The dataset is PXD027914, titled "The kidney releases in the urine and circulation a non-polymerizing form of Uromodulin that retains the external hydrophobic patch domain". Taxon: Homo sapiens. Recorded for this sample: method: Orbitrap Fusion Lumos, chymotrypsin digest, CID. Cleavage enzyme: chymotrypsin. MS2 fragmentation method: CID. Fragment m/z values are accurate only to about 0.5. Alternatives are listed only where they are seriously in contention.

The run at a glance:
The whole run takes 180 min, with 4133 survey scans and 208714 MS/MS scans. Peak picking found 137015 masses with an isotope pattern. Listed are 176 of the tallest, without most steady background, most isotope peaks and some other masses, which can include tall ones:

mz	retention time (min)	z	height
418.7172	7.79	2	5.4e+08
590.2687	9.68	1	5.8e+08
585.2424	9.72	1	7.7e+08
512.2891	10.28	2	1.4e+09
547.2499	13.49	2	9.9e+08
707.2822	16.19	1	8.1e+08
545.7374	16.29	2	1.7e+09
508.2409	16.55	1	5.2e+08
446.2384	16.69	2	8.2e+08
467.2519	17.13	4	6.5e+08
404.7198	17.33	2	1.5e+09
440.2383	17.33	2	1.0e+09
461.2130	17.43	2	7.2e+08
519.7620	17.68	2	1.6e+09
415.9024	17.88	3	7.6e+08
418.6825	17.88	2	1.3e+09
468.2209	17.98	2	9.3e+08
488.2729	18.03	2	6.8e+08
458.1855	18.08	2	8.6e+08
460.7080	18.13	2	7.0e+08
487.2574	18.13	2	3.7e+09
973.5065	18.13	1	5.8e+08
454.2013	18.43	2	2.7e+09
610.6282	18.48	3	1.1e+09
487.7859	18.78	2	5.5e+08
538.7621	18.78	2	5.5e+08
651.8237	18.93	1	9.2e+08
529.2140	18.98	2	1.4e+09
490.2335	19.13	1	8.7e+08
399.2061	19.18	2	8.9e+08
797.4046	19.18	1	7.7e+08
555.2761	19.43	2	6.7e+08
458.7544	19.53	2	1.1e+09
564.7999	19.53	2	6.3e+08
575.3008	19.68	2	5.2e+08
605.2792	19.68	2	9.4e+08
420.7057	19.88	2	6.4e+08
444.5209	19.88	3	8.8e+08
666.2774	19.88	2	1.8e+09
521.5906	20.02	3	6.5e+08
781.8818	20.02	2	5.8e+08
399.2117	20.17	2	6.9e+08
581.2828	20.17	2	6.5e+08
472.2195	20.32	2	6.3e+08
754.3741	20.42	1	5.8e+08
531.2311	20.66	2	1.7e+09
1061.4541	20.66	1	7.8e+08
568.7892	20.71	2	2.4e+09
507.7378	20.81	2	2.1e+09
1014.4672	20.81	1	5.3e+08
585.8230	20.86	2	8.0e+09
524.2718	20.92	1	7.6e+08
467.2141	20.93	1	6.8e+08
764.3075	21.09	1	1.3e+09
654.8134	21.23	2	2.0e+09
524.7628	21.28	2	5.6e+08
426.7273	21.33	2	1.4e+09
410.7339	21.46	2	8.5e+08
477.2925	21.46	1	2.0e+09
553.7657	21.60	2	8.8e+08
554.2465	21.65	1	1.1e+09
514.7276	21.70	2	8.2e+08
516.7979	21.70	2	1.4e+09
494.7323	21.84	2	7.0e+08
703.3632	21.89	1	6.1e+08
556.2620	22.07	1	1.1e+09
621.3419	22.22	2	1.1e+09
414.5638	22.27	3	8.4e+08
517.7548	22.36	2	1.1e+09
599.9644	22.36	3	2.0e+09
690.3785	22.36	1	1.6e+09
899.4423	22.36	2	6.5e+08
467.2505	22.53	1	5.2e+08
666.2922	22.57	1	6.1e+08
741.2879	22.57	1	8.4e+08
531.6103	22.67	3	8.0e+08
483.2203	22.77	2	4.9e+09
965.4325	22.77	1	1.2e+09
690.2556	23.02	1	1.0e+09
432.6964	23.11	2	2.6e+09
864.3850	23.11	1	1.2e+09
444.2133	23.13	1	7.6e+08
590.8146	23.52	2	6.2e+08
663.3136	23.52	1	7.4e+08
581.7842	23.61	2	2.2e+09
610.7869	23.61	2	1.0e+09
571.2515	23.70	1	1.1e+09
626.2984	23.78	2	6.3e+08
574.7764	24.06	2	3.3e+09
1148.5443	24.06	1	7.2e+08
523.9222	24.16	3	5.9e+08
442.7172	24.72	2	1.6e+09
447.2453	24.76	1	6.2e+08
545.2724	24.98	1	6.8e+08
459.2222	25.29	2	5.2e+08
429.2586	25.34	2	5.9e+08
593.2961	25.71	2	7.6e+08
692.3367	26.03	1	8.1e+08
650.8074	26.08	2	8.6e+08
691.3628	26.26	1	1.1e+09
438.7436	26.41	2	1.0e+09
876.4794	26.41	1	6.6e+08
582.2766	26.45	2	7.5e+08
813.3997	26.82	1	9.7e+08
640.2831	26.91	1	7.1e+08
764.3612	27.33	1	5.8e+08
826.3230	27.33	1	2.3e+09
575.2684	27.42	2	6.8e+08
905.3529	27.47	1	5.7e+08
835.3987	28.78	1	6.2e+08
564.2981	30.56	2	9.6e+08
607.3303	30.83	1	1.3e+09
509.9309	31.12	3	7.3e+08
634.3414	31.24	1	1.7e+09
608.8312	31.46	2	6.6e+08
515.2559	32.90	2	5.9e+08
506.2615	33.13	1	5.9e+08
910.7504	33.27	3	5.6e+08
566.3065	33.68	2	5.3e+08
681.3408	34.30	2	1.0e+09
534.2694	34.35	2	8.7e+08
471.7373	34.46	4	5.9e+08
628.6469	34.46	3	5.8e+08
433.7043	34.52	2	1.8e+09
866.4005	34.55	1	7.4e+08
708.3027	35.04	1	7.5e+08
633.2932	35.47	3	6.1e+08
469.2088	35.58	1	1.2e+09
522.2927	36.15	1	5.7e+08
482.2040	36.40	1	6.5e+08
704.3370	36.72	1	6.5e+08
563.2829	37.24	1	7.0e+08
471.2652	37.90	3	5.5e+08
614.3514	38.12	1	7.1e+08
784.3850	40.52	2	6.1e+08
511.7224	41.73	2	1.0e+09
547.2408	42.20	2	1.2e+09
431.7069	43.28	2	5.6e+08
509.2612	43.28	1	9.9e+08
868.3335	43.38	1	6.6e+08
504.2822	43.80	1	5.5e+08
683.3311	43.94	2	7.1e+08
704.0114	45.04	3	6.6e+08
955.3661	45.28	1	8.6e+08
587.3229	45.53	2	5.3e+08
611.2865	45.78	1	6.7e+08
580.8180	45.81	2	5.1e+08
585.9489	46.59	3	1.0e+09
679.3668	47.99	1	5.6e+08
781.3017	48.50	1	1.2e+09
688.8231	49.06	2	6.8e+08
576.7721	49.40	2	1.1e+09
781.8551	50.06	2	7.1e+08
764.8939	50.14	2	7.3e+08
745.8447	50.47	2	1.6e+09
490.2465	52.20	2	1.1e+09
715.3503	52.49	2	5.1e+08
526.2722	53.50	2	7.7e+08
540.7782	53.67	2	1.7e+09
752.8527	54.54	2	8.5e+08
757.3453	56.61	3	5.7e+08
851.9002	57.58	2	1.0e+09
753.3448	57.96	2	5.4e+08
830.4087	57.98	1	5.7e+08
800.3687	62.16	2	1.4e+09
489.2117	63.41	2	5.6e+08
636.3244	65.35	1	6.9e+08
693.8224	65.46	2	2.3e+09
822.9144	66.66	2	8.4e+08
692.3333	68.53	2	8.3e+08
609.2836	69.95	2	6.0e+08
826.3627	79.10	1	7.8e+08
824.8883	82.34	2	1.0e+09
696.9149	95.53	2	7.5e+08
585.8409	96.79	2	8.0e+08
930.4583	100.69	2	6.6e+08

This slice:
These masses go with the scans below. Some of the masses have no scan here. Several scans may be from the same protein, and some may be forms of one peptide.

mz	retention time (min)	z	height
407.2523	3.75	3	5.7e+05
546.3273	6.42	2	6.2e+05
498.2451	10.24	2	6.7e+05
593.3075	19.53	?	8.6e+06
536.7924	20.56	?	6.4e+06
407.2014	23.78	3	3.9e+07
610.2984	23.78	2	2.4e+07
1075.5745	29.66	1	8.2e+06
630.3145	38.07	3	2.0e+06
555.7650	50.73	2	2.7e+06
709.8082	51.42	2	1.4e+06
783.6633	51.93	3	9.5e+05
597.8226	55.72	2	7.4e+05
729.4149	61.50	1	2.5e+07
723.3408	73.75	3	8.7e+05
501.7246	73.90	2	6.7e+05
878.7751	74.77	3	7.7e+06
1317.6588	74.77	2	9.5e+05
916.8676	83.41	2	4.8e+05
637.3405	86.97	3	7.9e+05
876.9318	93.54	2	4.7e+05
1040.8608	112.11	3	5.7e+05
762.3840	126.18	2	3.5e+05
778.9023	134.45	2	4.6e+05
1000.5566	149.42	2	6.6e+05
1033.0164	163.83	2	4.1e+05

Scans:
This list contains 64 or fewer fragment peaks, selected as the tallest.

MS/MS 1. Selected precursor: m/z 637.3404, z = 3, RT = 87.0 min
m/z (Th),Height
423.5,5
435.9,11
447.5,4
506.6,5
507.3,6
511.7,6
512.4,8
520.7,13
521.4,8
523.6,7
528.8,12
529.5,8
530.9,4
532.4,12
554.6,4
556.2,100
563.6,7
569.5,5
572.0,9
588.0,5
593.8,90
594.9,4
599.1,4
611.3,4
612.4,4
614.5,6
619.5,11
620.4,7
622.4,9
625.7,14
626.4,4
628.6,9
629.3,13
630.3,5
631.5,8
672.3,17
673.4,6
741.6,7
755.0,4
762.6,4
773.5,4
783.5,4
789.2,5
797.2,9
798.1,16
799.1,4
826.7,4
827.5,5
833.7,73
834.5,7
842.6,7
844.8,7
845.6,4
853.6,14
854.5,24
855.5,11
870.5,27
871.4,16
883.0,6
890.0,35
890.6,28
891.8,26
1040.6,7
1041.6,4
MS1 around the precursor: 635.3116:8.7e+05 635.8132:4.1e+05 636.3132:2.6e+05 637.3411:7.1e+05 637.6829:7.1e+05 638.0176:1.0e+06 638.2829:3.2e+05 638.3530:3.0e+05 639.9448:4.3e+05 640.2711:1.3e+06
Peak identities:
  672.3 y5
  773.5 y6 +T
  870.5 y7 +P
  435.9 y7++
  528.8 y8++ +W
  762.6 y12++
  629.3 b5
  854.5 b7 +PK
  1040.6 b8 +W
  520.7 b8++
  797.2 b13++
  853.6 b14++ +L
  630.3 b5 iso1
  673.4 y5 iso1
  855.5 b7 iso1
  871.4 y7 iso1
  1041.6 b8 iso1
Ranked matches:
  KEELEPKWPTPEKLW [very strong, 99%]
Source protein: Protein O-linked-mannose beta-1,2-N-acetylglucosaminyltransferase 1 (POMGNT1, Q8WZA1)

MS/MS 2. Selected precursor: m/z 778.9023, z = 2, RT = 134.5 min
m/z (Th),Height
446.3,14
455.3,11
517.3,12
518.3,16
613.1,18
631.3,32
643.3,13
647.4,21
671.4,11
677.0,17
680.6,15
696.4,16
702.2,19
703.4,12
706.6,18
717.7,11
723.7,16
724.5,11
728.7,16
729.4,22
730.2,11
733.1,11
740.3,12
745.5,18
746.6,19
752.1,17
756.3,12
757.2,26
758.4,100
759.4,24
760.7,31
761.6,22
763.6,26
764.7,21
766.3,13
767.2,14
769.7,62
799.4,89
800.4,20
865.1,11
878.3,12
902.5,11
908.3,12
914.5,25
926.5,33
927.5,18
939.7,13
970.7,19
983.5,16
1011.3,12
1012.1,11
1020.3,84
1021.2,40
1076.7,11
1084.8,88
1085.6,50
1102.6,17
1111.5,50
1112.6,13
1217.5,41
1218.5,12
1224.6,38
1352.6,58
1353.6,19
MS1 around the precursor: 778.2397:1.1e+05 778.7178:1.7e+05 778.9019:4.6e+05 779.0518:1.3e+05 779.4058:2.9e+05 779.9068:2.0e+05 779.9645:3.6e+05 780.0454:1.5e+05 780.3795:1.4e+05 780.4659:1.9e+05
Peak identities:
  446.3 y3 +LQW
  631.3 y5 +GQ
  702.2 y6 +A
  799.4 y7 +P
  914.5 y8 +D
  1102.6 y10 +ST
  1217.5 y11 +N[Deamidated]
  455.3 b4
  643.3 b6 +ST
  758.4 b7 +D
  926.5 b9 +PA
  983.5 b10 +G
  1111.5 b11 +Q
  1224.6 b12 +L
  1352.6 b13 +Q
  740.3 b7-H2O
  769.7 p-H2O++
  759.4 b7 iso1
  800.4 y7 iso1
  927.5 b9 iso1
  1112.6 b11 iso1
  1218.5 y11 iso1
  1353.6 b13 iso1
Ranked matches:
  LLIN[Deamidated]STDPAGQLQW [very strong, 98%]
Source protein: Sphingomyelin phosphodiesterase (SMPD1, P17405)

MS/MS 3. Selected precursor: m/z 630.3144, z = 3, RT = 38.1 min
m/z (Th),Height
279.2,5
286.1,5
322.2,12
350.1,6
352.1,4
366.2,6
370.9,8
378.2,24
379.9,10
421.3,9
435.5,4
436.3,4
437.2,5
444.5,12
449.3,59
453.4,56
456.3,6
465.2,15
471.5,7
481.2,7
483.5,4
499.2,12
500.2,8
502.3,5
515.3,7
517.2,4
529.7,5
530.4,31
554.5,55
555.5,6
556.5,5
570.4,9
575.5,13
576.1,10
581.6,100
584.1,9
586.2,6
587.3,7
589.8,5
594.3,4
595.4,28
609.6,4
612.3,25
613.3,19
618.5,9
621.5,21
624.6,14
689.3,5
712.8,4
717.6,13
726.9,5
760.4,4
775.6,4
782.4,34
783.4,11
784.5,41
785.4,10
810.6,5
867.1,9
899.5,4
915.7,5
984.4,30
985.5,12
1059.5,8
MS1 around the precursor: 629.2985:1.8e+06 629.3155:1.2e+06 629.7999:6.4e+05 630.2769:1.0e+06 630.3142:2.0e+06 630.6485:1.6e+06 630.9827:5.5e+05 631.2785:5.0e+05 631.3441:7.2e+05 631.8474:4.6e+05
Peak identities:
  322.2 y2 +RF
  437.2 y3 +D
  453.4 y7++
  554.5 y9++ +SD
  717.6 y13++
  810.6 y15++ +GE
  867.1 y16++ +L
  456.3 b4
  570.4 b6 +GG
  435.5 b9++ +PDS
  984.4 b10 +D
  726.9 b14++
  784.5 b15++ +D
  760.4 y6-NH3
  575.5 b16+++ or y4-H2O
  782.4 b8 or y14++
  624.6 p-H2O+++
  985.5 b10 iso1
Ranked matches:
  RLGEGGPDSDQAIRDRF [very strong, 99%]
Source protein: Protein FAM234A (FAM234A, Q9H0X4)

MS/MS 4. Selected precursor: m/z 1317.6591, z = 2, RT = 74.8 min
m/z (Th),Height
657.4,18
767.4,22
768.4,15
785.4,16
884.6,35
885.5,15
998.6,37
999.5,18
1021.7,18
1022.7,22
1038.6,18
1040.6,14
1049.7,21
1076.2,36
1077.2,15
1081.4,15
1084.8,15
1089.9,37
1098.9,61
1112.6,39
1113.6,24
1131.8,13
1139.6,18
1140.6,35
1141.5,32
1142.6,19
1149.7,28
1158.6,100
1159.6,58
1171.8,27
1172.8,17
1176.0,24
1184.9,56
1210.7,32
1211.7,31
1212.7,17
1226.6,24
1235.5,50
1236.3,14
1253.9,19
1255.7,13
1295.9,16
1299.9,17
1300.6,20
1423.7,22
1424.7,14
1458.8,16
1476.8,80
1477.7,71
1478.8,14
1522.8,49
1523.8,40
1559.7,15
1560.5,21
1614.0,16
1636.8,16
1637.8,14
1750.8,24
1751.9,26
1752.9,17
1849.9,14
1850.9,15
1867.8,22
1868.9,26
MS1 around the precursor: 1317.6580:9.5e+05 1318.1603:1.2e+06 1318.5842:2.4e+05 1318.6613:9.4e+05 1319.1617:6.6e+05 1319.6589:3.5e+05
Peak identities:
  1112.6 y10
  1211.7 y11 +V
  1476.8 y14 +PPA
  1636.8 y15 +C[Carbamidomethyl]
  1750.8 y16 +N
  1849.9 y17 +V
  1253.9 y23++
  657.4 b6
  785.4 b7 +Q
  884.6 b8 +V
  998.6 b9 +N
  1158.6 b10 +C[Carbamidomethyl]
  1255.7 b11 +P
  1423.7 b13 +PA
  1522.8 b14 +V
  1867.8 b17 +TEN[Deamidated]
  1098.9 b20++ +KTV
  1184.9 b22++ +TA
  1458.8 y14-H2O
  1140.6 b10-H2O
  767.4 y7 or b7-H2O
  885.5 b8 iso1
  999.5 b9 iso1
  1113.6 y10 iso1
  1141.5 b10-H2O iso1
  1159.6 b10 iso1
  1212.7 y11 iso1
  1424.7 b13 iso1
  1477.7 y14 iso1
  1523.8 b14 iso1
  1637.8 y15 iso1
  1751.9 y16 iso1
  1868.9 b17 iso1
Ranked matches:
  KGQTEIQVNC[Carbamidomethyl]PPAVTEN[Deamidated]KTVTATF [very strong, 98%]
Source protein: Synaptophysin-like protein 1 (SYPL1, Q16563)

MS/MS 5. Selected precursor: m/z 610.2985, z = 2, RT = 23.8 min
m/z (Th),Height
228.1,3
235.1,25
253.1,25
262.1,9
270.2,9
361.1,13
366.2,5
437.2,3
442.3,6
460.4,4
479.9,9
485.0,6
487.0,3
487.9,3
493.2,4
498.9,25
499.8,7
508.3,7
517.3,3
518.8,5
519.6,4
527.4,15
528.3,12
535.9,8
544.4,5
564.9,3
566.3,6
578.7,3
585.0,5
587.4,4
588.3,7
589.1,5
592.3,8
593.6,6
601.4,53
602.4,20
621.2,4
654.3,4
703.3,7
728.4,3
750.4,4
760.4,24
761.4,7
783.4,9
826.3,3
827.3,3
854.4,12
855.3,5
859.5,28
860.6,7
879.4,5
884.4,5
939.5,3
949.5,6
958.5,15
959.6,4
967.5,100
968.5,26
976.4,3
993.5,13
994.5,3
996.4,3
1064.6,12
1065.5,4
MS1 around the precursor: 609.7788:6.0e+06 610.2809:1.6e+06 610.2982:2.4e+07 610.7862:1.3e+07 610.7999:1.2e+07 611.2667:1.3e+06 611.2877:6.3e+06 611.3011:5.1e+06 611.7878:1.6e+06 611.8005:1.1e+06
Peak identities:
  253.1 y2 +PH
  366.2 y3 +L
  437.2 y4 +A
  566.3 y5 +E
  703.3 y6 +H
  760.4 y7 +G
  859.5 y8 +V
  958.5 y9 +V
  479.9 y9++
  262.1 b2 +TC[Carbamidomethyl]
  361.1 b3 +V
  460.4 b4 +V
  517.3 b5 +G
  654.3 b6 +H
  783.4 b7 +E
  854.4 b8 +A
  967.5 b9 +L
  1064.6 b10 +P
  235.1 y2-H2O
  442.3 b4-H2O
  949.5 b9-H2O
  939.5 a9
  601.4 p-H2O++
  761.4 y7 iso1
  855.3 b8 iso1
  860.6 y8 iso1
  959.6 y9 iso1
  968.5 b9 iso1
  1065.5 b10 iso1
Ranked matches:
  TC[Carbamidomethyl]VVGHEALPH [very strong, 99%]

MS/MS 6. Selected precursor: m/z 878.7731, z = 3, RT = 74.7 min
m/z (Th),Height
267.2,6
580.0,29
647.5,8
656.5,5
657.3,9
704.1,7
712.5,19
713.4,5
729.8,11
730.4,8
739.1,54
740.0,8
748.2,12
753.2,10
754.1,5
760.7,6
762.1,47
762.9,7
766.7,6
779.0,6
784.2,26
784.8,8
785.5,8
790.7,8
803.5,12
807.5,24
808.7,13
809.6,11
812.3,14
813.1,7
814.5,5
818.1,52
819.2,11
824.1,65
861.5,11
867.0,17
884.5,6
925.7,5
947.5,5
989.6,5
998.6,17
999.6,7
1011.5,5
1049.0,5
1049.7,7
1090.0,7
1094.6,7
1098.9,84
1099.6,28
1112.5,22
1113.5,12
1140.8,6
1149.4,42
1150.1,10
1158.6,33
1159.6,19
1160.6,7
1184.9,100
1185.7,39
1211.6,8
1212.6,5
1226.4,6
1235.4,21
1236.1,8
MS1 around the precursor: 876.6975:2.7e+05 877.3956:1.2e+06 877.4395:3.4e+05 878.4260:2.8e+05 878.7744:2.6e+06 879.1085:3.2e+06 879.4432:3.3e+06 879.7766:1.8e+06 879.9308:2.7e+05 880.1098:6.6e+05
Same neutral mass as scan 4, at another charge and at about the same time. The peaks in common include that scan's b6, b8, b10, b20++, b22++, y10 and y11.
Peak identities:
  267.2 y2 +TF
  1011.5 y9
  1112.5 y10 +T
  1211.6 y11 +V
  739.1 y14++ +PPA
  657.3 b6
  884.5 b8 +QV
  1158.6 b10 +NC[Carbamidomethyl]
  580.0 b10++
  712.5 b13++ +PPA
  762.1 b14++ +V
  812.3 b15++ +T
  1049.0 b19++
  1098.9 b20++ +V
  1149.4 b21++ +T
  1184.9 b22++ +A
  1235.4 b23++ +T
  824.1 b23+++
  1094.6 y10-H2O
  867.0 y16-H2O++
  753.2 b14-H2O++
  803.5 b15-H2O++
  998.6 b9 or b18++
  1113.5 y10 iso1
  1159.6 b10 iso1
  1212.6 y11 iso1
Ranked matches:
  KGQTEIQVNC[Carbamidomethyl]PPAVTEN[Deamidated]KTVTATF [strong, 95%]
Source protein: Synaptophysin-like protein 1 (SYPL1, Q16563)

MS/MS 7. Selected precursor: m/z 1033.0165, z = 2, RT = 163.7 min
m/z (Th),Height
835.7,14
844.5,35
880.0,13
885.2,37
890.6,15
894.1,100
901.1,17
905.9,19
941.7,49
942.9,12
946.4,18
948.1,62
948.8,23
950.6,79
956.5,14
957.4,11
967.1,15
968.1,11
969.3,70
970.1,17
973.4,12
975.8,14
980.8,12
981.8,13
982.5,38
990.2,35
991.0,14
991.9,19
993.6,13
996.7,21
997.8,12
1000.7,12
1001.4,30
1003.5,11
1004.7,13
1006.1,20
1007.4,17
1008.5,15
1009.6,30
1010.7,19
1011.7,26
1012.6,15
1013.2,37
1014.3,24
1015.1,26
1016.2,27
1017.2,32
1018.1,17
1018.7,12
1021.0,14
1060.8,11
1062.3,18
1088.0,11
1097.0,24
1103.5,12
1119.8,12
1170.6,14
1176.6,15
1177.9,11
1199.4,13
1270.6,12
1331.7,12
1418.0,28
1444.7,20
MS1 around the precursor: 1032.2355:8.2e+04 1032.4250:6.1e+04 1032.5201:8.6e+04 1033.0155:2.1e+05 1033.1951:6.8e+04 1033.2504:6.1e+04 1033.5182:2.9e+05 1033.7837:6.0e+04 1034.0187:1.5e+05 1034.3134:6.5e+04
Peak identities:
  890.6 y7
  1176.6 y10 +NGD
  1003.5 b9
  1331.7 b12 +GDR
  1444.7 b13 +I
  844.5 b15++ +QD
  894.1 b16++ +V
  950.6 b17++ +L
Ranked matches:
  DFLAVDDINGDRIQDVLF [very strong, 99%]
Source protein: Protein FAM234A (FAM234A, Q9H0X4)

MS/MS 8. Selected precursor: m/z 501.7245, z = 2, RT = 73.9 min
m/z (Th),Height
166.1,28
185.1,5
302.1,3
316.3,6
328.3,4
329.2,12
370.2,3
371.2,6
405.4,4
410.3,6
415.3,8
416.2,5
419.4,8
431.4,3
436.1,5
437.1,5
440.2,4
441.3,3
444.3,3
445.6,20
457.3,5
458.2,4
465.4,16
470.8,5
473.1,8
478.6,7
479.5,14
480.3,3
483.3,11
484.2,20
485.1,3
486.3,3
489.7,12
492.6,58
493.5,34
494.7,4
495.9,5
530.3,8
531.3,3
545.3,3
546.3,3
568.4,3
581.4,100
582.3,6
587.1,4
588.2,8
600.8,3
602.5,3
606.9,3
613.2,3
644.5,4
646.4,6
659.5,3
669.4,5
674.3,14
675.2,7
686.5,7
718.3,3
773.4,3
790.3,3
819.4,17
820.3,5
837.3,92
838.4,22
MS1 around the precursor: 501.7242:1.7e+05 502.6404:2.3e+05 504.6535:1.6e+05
Peak identities:
  166.1 y1 +F
  329.2 y2 +Y
  416.2 y3 +S
  473.1 y4 +G
  588.2 y5 +D
  790.3 y7 +DS
  328.3 b3 +VLD
  415.3 b4 +S
  530.3 b5 +D
  674.3 b7 +GS
  837.3 b8 +Y
  819.4 b8-H2O
  185.1 a2
  492.6 p-H2O++
  531.3 b5 iso1
  820.3 b8-H2O iso1
  838.4 b8 iso1
Ranked matches:
  VLDSDGSYF [very strong, 99%]

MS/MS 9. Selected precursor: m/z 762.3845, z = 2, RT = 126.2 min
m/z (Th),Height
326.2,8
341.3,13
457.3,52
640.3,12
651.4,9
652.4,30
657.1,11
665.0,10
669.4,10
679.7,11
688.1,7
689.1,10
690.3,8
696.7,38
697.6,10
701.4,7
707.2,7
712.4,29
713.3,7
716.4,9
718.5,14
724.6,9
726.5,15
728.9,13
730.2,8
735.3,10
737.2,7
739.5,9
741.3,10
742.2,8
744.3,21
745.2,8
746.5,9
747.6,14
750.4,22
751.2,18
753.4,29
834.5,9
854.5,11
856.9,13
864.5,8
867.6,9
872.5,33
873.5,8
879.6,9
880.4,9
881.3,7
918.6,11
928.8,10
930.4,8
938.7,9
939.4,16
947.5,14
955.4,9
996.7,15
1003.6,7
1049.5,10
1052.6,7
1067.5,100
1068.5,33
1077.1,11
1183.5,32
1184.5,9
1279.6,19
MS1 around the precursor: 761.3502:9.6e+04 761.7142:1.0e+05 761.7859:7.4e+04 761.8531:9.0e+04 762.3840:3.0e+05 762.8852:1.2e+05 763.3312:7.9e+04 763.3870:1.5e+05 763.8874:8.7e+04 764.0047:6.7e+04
Peak identities:
  457.3 y4
  872.5 y9
  1183.5 y12 +PDV
  341.3 b3 +LQV
  652.4 b6 +PDV
  939.4 b9 +DGD
  1067.5 b11 +GA
  1279.6 b13 +PD
  750.4 b7-NH3
  1049.5 b11-H2O
  753.4 p-H2O++
  873.5 y9 iso1
  1068.5 b11 iso1
  1184.5 y12 iso1
Ranked matches:
  LQVPDVDGDGAPDLL [strong, 90%]
Source protein: Protein FAM234A (FAM234A, Q9H0X4)

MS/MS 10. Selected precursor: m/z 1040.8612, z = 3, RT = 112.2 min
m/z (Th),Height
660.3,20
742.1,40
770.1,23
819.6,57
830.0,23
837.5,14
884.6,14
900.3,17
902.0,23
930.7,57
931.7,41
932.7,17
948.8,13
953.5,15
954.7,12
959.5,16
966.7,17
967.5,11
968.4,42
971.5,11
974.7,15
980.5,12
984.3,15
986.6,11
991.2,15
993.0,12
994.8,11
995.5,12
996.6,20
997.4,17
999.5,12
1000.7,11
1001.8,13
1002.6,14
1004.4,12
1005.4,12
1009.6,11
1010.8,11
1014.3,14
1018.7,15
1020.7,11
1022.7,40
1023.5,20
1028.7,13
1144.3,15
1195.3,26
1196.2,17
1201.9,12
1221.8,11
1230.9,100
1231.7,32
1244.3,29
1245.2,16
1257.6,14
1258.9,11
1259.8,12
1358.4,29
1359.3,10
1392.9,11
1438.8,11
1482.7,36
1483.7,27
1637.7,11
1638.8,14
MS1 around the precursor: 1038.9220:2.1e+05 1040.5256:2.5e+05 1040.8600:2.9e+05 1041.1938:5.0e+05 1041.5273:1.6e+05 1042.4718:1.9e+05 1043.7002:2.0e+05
Peak identities:
  660.3 y6
  1004.4 y10
  1257.6 y12 +PR
  1482.7 y14 +PQ
  742.1 y14++
  966.7 b9
  770.1 b14++
  1637.7 b15 +V
  819.6 b15++
  980.5 b18++ +PQP
  1195.3 b22++
  1230.9 b23++ +A
  1358.4 b26++ +PSA
  1221.8 b23-H2O++
  971.5 y18++ or b18-H2O++
  967.5 b9 iso1
  1483.7 y14 iso1
Ranked matches:
  ERPVAQDVALVEC[Carbamidomethyl]AVPQPRGSEAPSAC[Carbamidomethyl]IL with an M+1 precursor [strong, 90%]
Source protein: Protein FAM234A (FAM234A, Q9H0X4)

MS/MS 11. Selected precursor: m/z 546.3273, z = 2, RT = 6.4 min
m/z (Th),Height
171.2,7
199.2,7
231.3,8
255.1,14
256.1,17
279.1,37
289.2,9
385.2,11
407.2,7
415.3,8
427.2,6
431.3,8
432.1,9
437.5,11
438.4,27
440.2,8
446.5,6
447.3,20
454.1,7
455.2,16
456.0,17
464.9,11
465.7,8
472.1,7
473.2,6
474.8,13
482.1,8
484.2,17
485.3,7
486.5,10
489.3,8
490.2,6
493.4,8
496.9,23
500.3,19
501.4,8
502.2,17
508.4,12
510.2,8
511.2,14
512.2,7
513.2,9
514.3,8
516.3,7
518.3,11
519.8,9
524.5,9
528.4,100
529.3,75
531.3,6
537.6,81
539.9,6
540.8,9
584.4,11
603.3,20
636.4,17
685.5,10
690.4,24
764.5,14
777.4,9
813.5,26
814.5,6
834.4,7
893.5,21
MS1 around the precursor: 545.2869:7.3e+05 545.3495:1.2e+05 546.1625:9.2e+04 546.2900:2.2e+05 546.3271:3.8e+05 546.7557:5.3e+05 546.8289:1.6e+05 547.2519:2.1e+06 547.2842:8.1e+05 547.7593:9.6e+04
Peak identities:
  279.1 y2 +PY
  407.2 y3 +K
  508.4 y4 +T
  636.4 y5 +K
  764.5 y6 +K
  893.5 y7 +E
  496.9 y8++ +V
  199.2 b2 +VV
  584.4 b5 +EKK
  685.5 b6 +T
  813.5 b7 +K
  456.0 b8++ +P
  171.2 a2
  438.4 b4-H2O or y7-H2O++
  537.6 p-H2O++
  814.5 b7 iso1
Ranked matches:
  VVEKKTKPY [very strong, 99%]
Source protein: Endoplasmic reticulum chaperone BiP (HSPA5, P11021)

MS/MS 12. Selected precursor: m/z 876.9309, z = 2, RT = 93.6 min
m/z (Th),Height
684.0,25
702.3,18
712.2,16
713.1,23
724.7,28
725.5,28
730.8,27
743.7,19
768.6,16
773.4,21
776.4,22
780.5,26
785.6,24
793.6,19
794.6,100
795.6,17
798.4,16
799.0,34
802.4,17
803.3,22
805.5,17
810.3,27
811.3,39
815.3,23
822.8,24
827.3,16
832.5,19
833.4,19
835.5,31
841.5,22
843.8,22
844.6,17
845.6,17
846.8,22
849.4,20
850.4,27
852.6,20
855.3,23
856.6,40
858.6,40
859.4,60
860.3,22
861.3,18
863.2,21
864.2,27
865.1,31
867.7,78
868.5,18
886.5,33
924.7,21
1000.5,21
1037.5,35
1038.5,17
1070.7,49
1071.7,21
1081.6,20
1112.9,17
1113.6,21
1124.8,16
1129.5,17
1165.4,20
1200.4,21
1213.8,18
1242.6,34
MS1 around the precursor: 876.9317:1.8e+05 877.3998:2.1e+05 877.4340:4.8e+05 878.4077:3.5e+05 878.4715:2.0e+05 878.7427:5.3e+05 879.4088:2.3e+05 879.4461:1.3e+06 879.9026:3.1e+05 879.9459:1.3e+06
Peak identities:
  1081.6 y9
  773.4 b7
  886.5 b8 +I
  1000.5 b9 +N
  1129.5 b10 +E
  1242.6 b11 +I
  794.6 b14++ +EDT
Ranked matches:
  VVEKDTTINEIEDTF [very strong, 99%]
Source protein: V-type proton ATPase subunit F (ATP6V1F, Q16864)

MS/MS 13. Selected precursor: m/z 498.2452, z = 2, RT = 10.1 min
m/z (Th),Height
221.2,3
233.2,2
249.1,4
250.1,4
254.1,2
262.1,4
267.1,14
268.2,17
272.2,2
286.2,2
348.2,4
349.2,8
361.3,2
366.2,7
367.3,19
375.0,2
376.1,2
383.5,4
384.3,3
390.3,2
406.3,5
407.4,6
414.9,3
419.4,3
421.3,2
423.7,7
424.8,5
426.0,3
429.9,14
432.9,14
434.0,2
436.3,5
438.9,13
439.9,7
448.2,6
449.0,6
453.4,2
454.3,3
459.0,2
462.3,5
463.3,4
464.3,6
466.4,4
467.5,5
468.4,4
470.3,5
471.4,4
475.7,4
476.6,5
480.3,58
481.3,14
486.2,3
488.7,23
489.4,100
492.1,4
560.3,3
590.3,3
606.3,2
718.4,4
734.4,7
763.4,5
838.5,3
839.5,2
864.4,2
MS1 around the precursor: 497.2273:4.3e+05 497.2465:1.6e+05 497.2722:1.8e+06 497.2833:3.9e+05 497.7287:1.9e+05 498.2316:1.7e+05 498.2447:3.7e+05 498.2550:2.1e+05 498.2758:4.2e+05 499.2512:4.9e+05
Peak identities:
  221.2 y2 +TT
  406.3 y4 +QG
  734.4 y7 +KVT
  262.1 b2 +TC[Carbamidomethyl]
  390.3 b3 +K
  590.3 b5 +VT
  718.4 b6 +Q
  429.9 b8-H2O++
  438.9 b8++ or y8-H2O++
Ranked matches:
  TC[Carbamidomethyl]KVTQGTT [very strong, 99%]

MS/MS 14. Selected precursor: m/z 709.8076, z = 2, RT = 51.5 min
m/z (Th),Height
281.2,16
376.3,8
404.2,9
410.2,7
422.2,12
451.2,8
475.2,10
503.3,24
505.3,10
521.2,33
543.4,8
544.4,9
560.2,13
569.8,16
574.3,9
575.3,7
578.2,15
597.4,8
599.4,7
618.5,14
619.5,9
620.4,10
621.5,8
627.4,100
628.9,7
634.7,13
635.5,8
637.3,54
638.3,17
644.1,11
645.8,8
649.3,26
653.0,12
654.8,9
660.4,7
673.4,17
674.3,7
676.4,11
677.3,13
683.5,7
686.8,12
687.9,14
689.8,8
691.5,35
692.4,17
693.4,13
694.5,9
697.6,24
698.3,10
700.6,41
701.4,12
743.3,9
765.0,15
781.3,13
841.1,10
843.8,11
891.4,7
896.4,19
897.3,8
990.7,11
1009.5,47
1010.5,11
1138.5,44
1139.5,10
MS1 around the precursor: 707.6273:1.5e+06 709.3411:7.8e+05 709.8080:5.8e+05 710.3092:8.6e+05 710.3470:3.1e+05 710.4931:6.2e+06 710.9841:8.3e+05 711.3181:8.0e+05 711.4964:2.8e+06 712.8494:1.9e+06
Peak identities:
  281.2 y2 +DF
  410.2 y3 +E
  638.3 y5 +DI
  781.3 b7
  896.4 b8 +D
  1009.5 b9 +I
  1138.5 b10 +E
  627.4 b11++ +D
  578.2 b5-NH3
  505.3 b9++ or y4-H2O
  700.6 p-H2O++
  897.3 b8 iso1
  1010.5 b9 iso1
  1139.5 b10 iso1
Ranked matches:
  LESHQDADIEDF [very strong, 99%]
Source protein: Endoplasmic reticulum chaperone BiP (HSPA5, P11021)

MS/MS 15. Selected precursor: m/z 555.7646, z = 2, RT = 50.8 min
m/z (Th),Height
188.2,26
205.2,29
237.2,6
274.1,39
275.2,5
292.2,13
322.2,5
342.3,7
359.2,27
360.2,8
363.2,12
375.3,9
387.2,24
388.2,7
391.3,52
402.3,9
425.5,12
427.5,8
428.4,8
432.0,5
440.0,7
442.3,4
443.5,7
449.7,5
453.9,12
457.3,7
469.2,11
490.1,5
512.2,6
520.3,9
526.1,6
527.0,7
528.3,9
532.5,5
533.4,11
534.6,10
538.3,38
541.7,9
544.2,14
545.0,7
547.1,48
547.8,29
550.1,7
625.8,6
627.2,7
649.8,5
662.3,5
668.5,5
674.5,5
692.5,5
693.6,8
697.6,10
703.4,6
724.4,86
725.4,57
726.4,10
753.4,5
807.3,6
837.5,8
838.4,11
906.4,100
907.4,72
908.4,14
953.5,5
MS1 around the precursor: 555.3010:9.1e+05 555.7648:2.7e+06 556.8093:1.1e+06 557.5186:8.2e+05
Peak identities:
  205.2 y1 +W
  627.2 y5
  724.4 y6 +P
  837.5 y7 +I
  274.1 b3 +TGD
  387.2 b4 +I
  807.3 b8
  906.4 b9 +V
  453.9 b9++
  674.5 b7-H2O
  359.2 a4
  547.1 p-H2O++
  388.2 b4 iso1
  907.4 b9 iso1
Ranked matches:
  TGDIPAHDVW [very strong, 99%]
Source protein: Sphingomyelin phosphodiesterase (SMPD1, P17405)

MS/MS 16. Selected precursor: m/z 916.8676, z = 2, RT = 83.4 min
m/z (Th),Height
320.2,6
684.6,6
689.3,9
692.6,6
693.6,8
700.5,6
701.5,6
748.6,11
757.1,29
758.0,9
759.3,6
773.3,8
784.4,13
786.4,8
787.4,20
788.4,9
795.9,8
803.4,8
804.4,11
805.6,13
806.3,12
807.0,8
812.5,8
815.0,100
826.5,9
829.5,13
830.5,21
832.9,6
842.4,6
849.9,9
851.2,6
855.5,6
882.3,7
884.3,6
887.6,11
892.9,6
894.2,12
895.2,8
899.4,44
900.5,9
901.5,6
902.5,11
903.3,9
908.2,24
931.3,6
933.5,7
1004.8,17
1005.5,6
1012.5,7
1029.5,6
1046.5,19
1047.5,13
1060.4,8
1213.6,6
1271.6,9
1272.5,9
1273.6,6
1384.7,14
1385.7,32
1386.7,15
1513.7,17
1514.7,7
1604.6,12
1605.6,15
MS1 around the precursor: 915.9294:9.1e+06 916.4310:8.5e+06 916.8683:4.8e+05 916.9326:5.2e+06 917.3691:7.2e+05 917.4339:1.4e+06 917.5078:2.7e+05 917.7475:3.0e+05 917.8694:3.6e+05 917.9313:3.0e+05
Peak identities:
  787.4 y7
  902.5 y8 +D
  1060.4 y10 +GT
  773.3 b6
  830.5 b7 +G
  931.3 b8 +T
  1046.5 b9 +D
  1604.6 b14
  884.3 y8-H2O
  812.5 b7-H2O
  908.2 p-H2O++
  788.4 y7 iso1
  1047.5 b9 iso1
Ranked matches:
  DHDYLEGTDPDC[Carbamidomethyl]ADPL [strong, 90%]
Source protein: Sphingomyelin phosphodiesterase (SMPD1, P17405)

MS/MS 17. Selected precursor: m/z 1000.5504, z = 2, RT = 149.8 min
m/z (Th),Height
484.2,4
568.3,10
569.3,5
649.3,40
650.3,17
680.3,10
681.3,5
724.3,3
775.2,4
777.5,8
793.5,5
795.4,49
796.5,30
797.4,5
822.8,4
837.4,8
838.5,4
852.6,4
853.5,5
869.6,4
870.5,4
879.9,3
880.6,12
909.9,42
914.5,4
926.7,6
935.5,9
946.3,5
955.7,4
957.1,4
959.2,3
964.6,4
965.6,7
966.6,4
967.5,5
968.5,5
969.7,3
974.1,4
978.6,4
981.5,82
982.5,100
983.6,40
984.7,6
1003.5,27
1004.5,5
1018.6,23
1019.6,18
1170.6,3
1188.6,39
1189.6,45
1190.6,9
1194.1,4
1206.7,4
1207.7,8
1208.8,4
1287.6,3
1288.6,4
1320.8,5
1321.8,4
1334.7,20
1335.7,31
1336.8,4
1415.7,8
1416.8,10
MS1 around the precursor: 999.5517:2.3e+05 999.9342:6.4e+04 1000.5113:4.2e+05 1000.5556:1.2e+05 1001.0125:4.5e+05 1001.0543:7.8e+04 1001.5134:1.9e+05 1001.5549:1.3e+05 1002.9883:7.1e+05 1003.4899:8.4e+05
Peak identities:
  680.3 y5
  793.5 y6 +I
  1018.6 y9 +PGA
  869.6 b8
  982.5 b9 +I
  1207.7 b12 +PGA
  1320.8 b13 +I
  852.6 b8-NH3
  964.6 b9-H2O
  965.6 b9-NH3
  1189.6 b12-H2O
  681.3 y5 iso1
  966.6 b9-NH3 iso1
  983.6 b9 iso1
  1019.6 y9 iso1
  1208.8 b12 iso1
  1321.8 b13 iso1
Ranked matches:
  ILN[Deamidated]LTQANIPGAIPHWQL [very weak, 35%]
  ILNLTQAN[Deamidated]IPGAIPHWQL [very weak, 20%]
  ILNLTQ[Deamidated]ANIPGAIPHWQL [very weak, 5%]
Localization is not certain.
Source protein: Sphingomyelin phosphodiesterase (SMPD1, P17405), if the peptide is right

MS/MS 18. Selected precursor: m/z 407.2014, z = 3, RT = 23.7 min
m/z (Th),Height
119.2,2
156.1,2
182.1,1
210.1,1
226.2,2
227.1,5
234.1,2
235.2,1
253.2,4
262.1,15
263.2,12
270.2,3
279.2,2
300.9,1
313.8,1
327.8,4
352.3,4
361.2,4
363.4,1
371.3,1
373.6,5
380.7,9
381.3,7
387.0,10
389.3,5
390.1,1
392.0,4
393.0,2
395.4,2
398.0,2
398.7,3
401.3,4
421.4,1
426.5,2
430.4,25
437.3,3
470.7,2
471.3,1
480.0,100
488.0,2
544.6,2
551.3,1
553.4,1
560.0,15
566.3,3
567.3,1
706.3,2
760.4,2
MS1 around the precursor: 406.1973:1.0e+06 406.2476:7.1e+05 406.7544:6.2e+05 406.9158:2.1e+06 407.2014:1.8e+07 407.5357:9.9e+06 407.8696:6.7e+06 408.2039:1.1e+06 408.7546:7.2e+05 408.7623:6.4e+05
Same neutral mass as scan 5, in a different charge state and at about the same time. The peaks in common include that scan's b2, b3, y2, y4, y5, y7 and y9++.
Peak identities:
  253.2 y2 +PH
  437.3 y4 +AL
  566.3 y5 +E
  352.3 y6++ +H
  760.4 y7 +G
  380.7 y7++
  430.4 y8++ +V
  480.0 y9++ +V
  560.0 y10++ +C[Carbamidomethyl]
  262.1 b2 +TC[Carbamidomethyl]
  361.2 b3 +V
  327.8 b6++ +VGH
  234.1 a2
  567.3 y5 iso1
Ranked matches:
  TC[Carbamidomethyl]VVGHEALPH [very strong, 99%]

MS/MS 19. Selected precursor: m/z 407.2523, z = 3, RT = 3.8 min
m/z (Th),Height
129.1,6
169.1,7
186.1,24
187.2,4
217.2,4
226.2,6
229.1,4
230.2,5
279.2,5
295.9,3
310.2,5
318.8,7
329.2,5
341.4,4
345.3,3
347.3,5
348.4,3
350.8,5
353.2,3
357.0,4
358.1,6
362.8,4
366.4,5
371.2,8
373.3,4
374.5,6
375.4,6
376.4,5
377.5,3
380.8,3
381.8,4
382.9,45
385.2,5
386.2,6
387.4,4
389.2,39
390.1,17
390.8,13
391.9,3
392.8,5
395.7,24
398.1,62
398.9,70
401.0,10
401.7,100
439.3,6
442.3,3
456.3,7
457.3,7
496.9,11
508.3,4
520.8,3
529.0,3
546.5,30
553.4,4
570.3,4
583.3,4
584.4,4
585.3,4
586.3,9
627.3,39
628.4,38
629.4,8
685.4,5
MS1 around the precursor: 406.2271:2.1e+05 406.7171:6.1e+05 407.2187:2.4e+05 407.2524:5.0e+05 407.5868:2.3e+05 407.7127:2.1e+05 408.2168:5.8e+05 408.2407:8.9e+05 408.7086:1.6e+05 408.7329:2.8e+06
Compared with scan 11, this peptide measures about 128.10 Da heavier. Shared peaks include that scan's y2, y4 and y8++.
Peak identities:
  279.2 y2 +PY
  508.3 y4 +TK
  382.9 y6++ +KK
  496.9 y8++ +VE
  546.5 y9++ +V
  456.3 b4
  389.2 y3-H2O
Ranked matches:
  KVVEKKTKPY [very strong, 99%]
Source protein: Endoplasmic reticulum chaperone BiP (HSPA5, P11021)

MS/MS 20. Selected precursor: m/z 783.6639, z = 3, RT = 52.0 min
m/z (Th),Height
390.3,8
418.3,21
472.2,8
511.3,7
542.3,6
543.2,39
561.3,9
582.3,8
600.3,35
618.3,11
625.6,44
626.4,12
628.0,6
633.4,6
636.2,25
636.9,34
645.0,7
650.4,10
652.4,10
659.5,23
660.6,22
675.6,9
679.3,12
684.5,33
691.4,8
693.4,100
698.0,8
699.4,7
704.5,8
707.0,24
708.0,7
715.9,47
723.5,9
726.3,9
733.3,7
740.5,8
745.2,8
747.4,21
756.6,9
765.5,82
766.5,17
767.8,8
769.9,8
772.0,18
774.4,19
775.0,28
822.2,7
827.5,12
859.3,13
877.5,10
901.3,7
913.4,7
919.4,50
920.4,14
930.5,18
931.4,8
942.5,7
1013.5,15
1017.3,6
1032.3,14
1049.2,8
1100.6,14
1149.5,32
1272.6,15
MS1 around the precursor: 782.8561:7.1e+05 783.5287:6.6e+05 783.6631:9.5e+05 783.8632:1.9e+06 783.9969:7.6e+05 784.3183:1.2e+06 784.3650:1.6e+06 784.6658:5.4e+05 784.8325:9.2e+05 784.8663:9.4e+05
Peak identities:
  919.4 y8
  1032.3 y9 +L
  691.4 y12++ +DSF
  1049.2 y18++
  582.3 b5
  679.3 b6 +P
  659.5 b11++
  715.9 b12++ +L
  723.5 b19+++
  901.3 y8-H2O
  650.4 b11-H2O++
  707.0 b12-H2O++ or y6
  920.4 y8 iso1
Ranked matches:
  DHSKNPC[Carbamidomethyl]EDSFLPDTEGHTY [strong, 90%]
Source protein: Protein O-linked-mannose beta-1,2-N-acetylglucosaminyltransferase 1 (POMGNT1, Q8WZA1)

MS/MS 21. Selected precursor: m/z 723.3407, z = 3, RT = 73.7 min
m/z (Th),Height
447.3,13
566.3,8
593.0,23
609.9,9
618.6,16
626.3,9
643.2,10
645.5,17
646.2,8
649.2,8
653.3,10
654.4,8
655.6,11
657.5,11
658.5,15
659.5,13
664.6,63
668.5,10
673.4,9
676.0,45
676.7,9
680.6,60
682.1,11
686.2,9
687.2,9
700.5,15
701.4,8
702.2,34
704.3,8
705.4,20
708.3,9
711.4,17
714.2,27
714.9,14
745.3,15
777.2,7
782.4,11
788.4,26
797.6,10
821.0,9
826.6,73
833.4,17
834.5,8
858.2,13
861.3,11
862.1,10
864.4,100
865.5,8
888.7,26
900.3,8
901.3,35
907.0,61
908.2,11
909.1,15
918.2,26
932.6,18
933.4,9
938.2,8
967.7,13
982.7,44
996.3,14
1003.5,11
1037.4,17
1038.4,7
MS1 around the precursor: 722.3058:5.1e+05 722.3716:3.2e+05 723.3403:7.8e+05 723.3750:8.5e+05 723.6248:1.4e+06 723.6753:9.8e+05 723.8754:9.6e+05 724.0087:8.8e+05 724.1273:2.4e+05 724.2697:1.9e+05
Peak identities:
  447.3 y3 +IEW
  704.3 y5 +EK
  833.4 y6 +E
  932.6 y7 +V
  1003.5 y8 +A
  566.3 y9++ +K
  777.2 b7
  1037.4 b9 +ME
  668.5 b12++ +KAV
  797.6 b14++ +EE
  918.2 b16++ +KI
  982.7 b17++ +E
  834.5 y6 iso1
  933.4 y7 iso1
  1038.4 b9 iso1
Ranked matches:
  SSEDKETMEKAVEEKIEW [very strong, 99%]
Source protein: Endoplasmic reticulum chaperone BiP (HSPA5, P11021)

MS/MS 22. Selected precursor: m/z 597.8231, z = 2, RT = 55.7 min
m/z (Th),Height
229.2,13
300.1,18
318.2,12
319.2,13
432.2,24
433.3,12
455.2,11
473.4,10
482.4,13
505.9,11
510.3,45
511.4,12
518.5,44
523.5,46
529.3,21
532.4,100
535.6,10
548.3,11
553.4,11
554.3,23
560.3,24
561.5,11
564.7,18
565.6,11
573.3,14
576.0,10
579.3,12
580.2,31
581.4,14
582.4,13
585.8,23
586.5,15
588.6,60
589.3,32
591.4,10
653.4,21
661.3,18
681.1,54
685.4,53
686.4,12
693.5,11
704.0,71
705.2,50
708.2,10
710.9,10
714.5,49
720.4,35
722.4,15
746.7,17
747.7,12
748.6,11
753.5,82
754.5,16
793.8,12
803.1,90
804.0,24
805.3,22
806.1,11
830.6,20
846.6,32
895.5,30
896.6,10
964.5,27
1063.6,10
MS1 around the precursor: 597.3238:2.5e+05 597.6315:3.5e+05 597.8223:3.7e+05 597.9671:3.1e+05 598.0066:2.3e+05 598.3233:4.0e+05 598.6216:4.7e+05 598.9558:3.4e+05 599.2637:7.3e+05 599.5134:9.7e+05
Peak identities:
  473.4 y4
  685.4 y6 +PD
  895.5 y8 +PL
  505.9 y9++ +D
  300.1 b3 +SPD
  510.3 b5 +PL
  722.4 b7 +PD
  964.5 b9 +NK
  1063.6 b10 +V
  532.4 b10++
  455.2 y4-H2O
  579.3 a6
  588.6 p-H2O++
  511.4 b5 iso1
  686.4 y6 iso1
  896.6 y8 iso1
Ranked matches:
  SPDPLPDNKVL [very strong, 98%]
Source protein: Protein O-linked-mannose beta-1,2-N-acetylglucosaminyltransferase 1 (POMGNT1, Q8WZA1)

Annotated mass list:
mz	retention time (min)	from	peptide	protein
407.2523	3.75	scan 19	KVVEKKTKPY	HSPA5
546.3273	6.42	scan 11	VVEKKTKPY	HSPA5
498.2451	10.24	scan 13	TC[Carbamidomethyl]KVTQGTT	-
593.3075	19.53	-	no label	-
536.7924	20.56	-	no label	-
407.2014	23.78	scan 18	TC[Carbamidomethyl]VVGHEALPH	-
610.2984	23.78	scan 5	TC[Carbamidomethyl]VVGHEALPH	-
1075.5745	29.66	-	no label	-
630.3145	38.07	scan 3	RLGEGGPDSDQAIRDRF	FAM234A
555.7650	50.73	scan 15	TGDIPAHDVW	SMPD1
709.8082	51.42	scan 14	LESHQDADIEDF	HSPA5
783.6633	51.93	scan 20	DHSKNPC[Carbamidomethyl]EDSFLPDTEGHTY	POMGNT1
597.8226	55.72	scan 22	SPDPLPDNKVL	POMGNT1
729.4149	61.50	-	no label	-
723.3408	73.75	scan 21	SSEDKETMEKAVEEKIEW	HSPA5
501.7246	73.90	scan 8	VLDSDGSYF	-
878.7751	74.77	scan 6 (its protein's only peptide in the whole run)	KGQTEIQVNC[Carbamidomethyl]PPAVTEN[Deamidated]KTVTATF	SYPL1 (rests on one peptide)
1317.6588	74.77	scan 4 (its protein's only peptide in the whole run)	KGQTEIQVNC[Carbamidomethyl]PPAVTEN[Deamidated]KTVTATF	SYPL1 (rests on one peptide)
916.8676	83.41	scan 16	DHDYLEGTDPDC[Carbamidomethyl]ADPL	SMPD1
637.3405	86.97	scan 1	KEELEPKWPTPEKLW	POMGNT1
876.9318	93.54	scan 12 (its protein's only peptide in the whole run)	VVEKDTTINEIEDTF	ATP6V1F (rests on one peptide)
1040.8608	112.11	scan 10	ERPVAQDVALVEC[Carbamidomethyl]AVPQPRGSEAPSAC[Carbamidomethyl]IL with an M+1 precursor	FAM234A
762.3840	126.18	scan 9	LQVPDVDGDGAPDLL	FAM234A
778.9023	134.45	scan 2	LLIN[Deamidated]STDPAGQLQW	SMPD1
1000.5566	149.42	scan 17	ILN[Deamidated]LTQANIPGAIPHWQL (only a guess)	SMPD1, if the peptide is right
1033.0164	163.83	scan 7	DFLAVDDINGDRIQDVLF	FAM234A

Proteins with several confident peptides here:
- Scans 1, 20 and 22: 3 peptides of Protein O-linked-mannose beta-1,2-N-acetylglucosaminyltransferase 1 (POMGNT1, Q8WZA1). These scans cover residues 290-300, 459-473 and 556-575 of its 660 residues.
- Scans 2, 15 and 16: 3 peptides of Sphingomyelin phosphodiesterase (SMPD1, P17405). These scans cover residues 212-227, 278-287 and 394-407 of its 631 residues. Scan 17 may belong here too.
- Scans 3, 7, 9 and 10: 4 peptides of Protein FAM234A (FAM234A, Q9H0X4). These scans cover residues 93-110, 150-178, 214-228 and 527-543 of its 552 residues.
- Scans 11, 14, 19 and 21: 4 peptides of Endoplasmic reticulum chaperone BiP (HSPA5, P11021). These scans cover residues 118-127 and 587-616 of its 654 residues.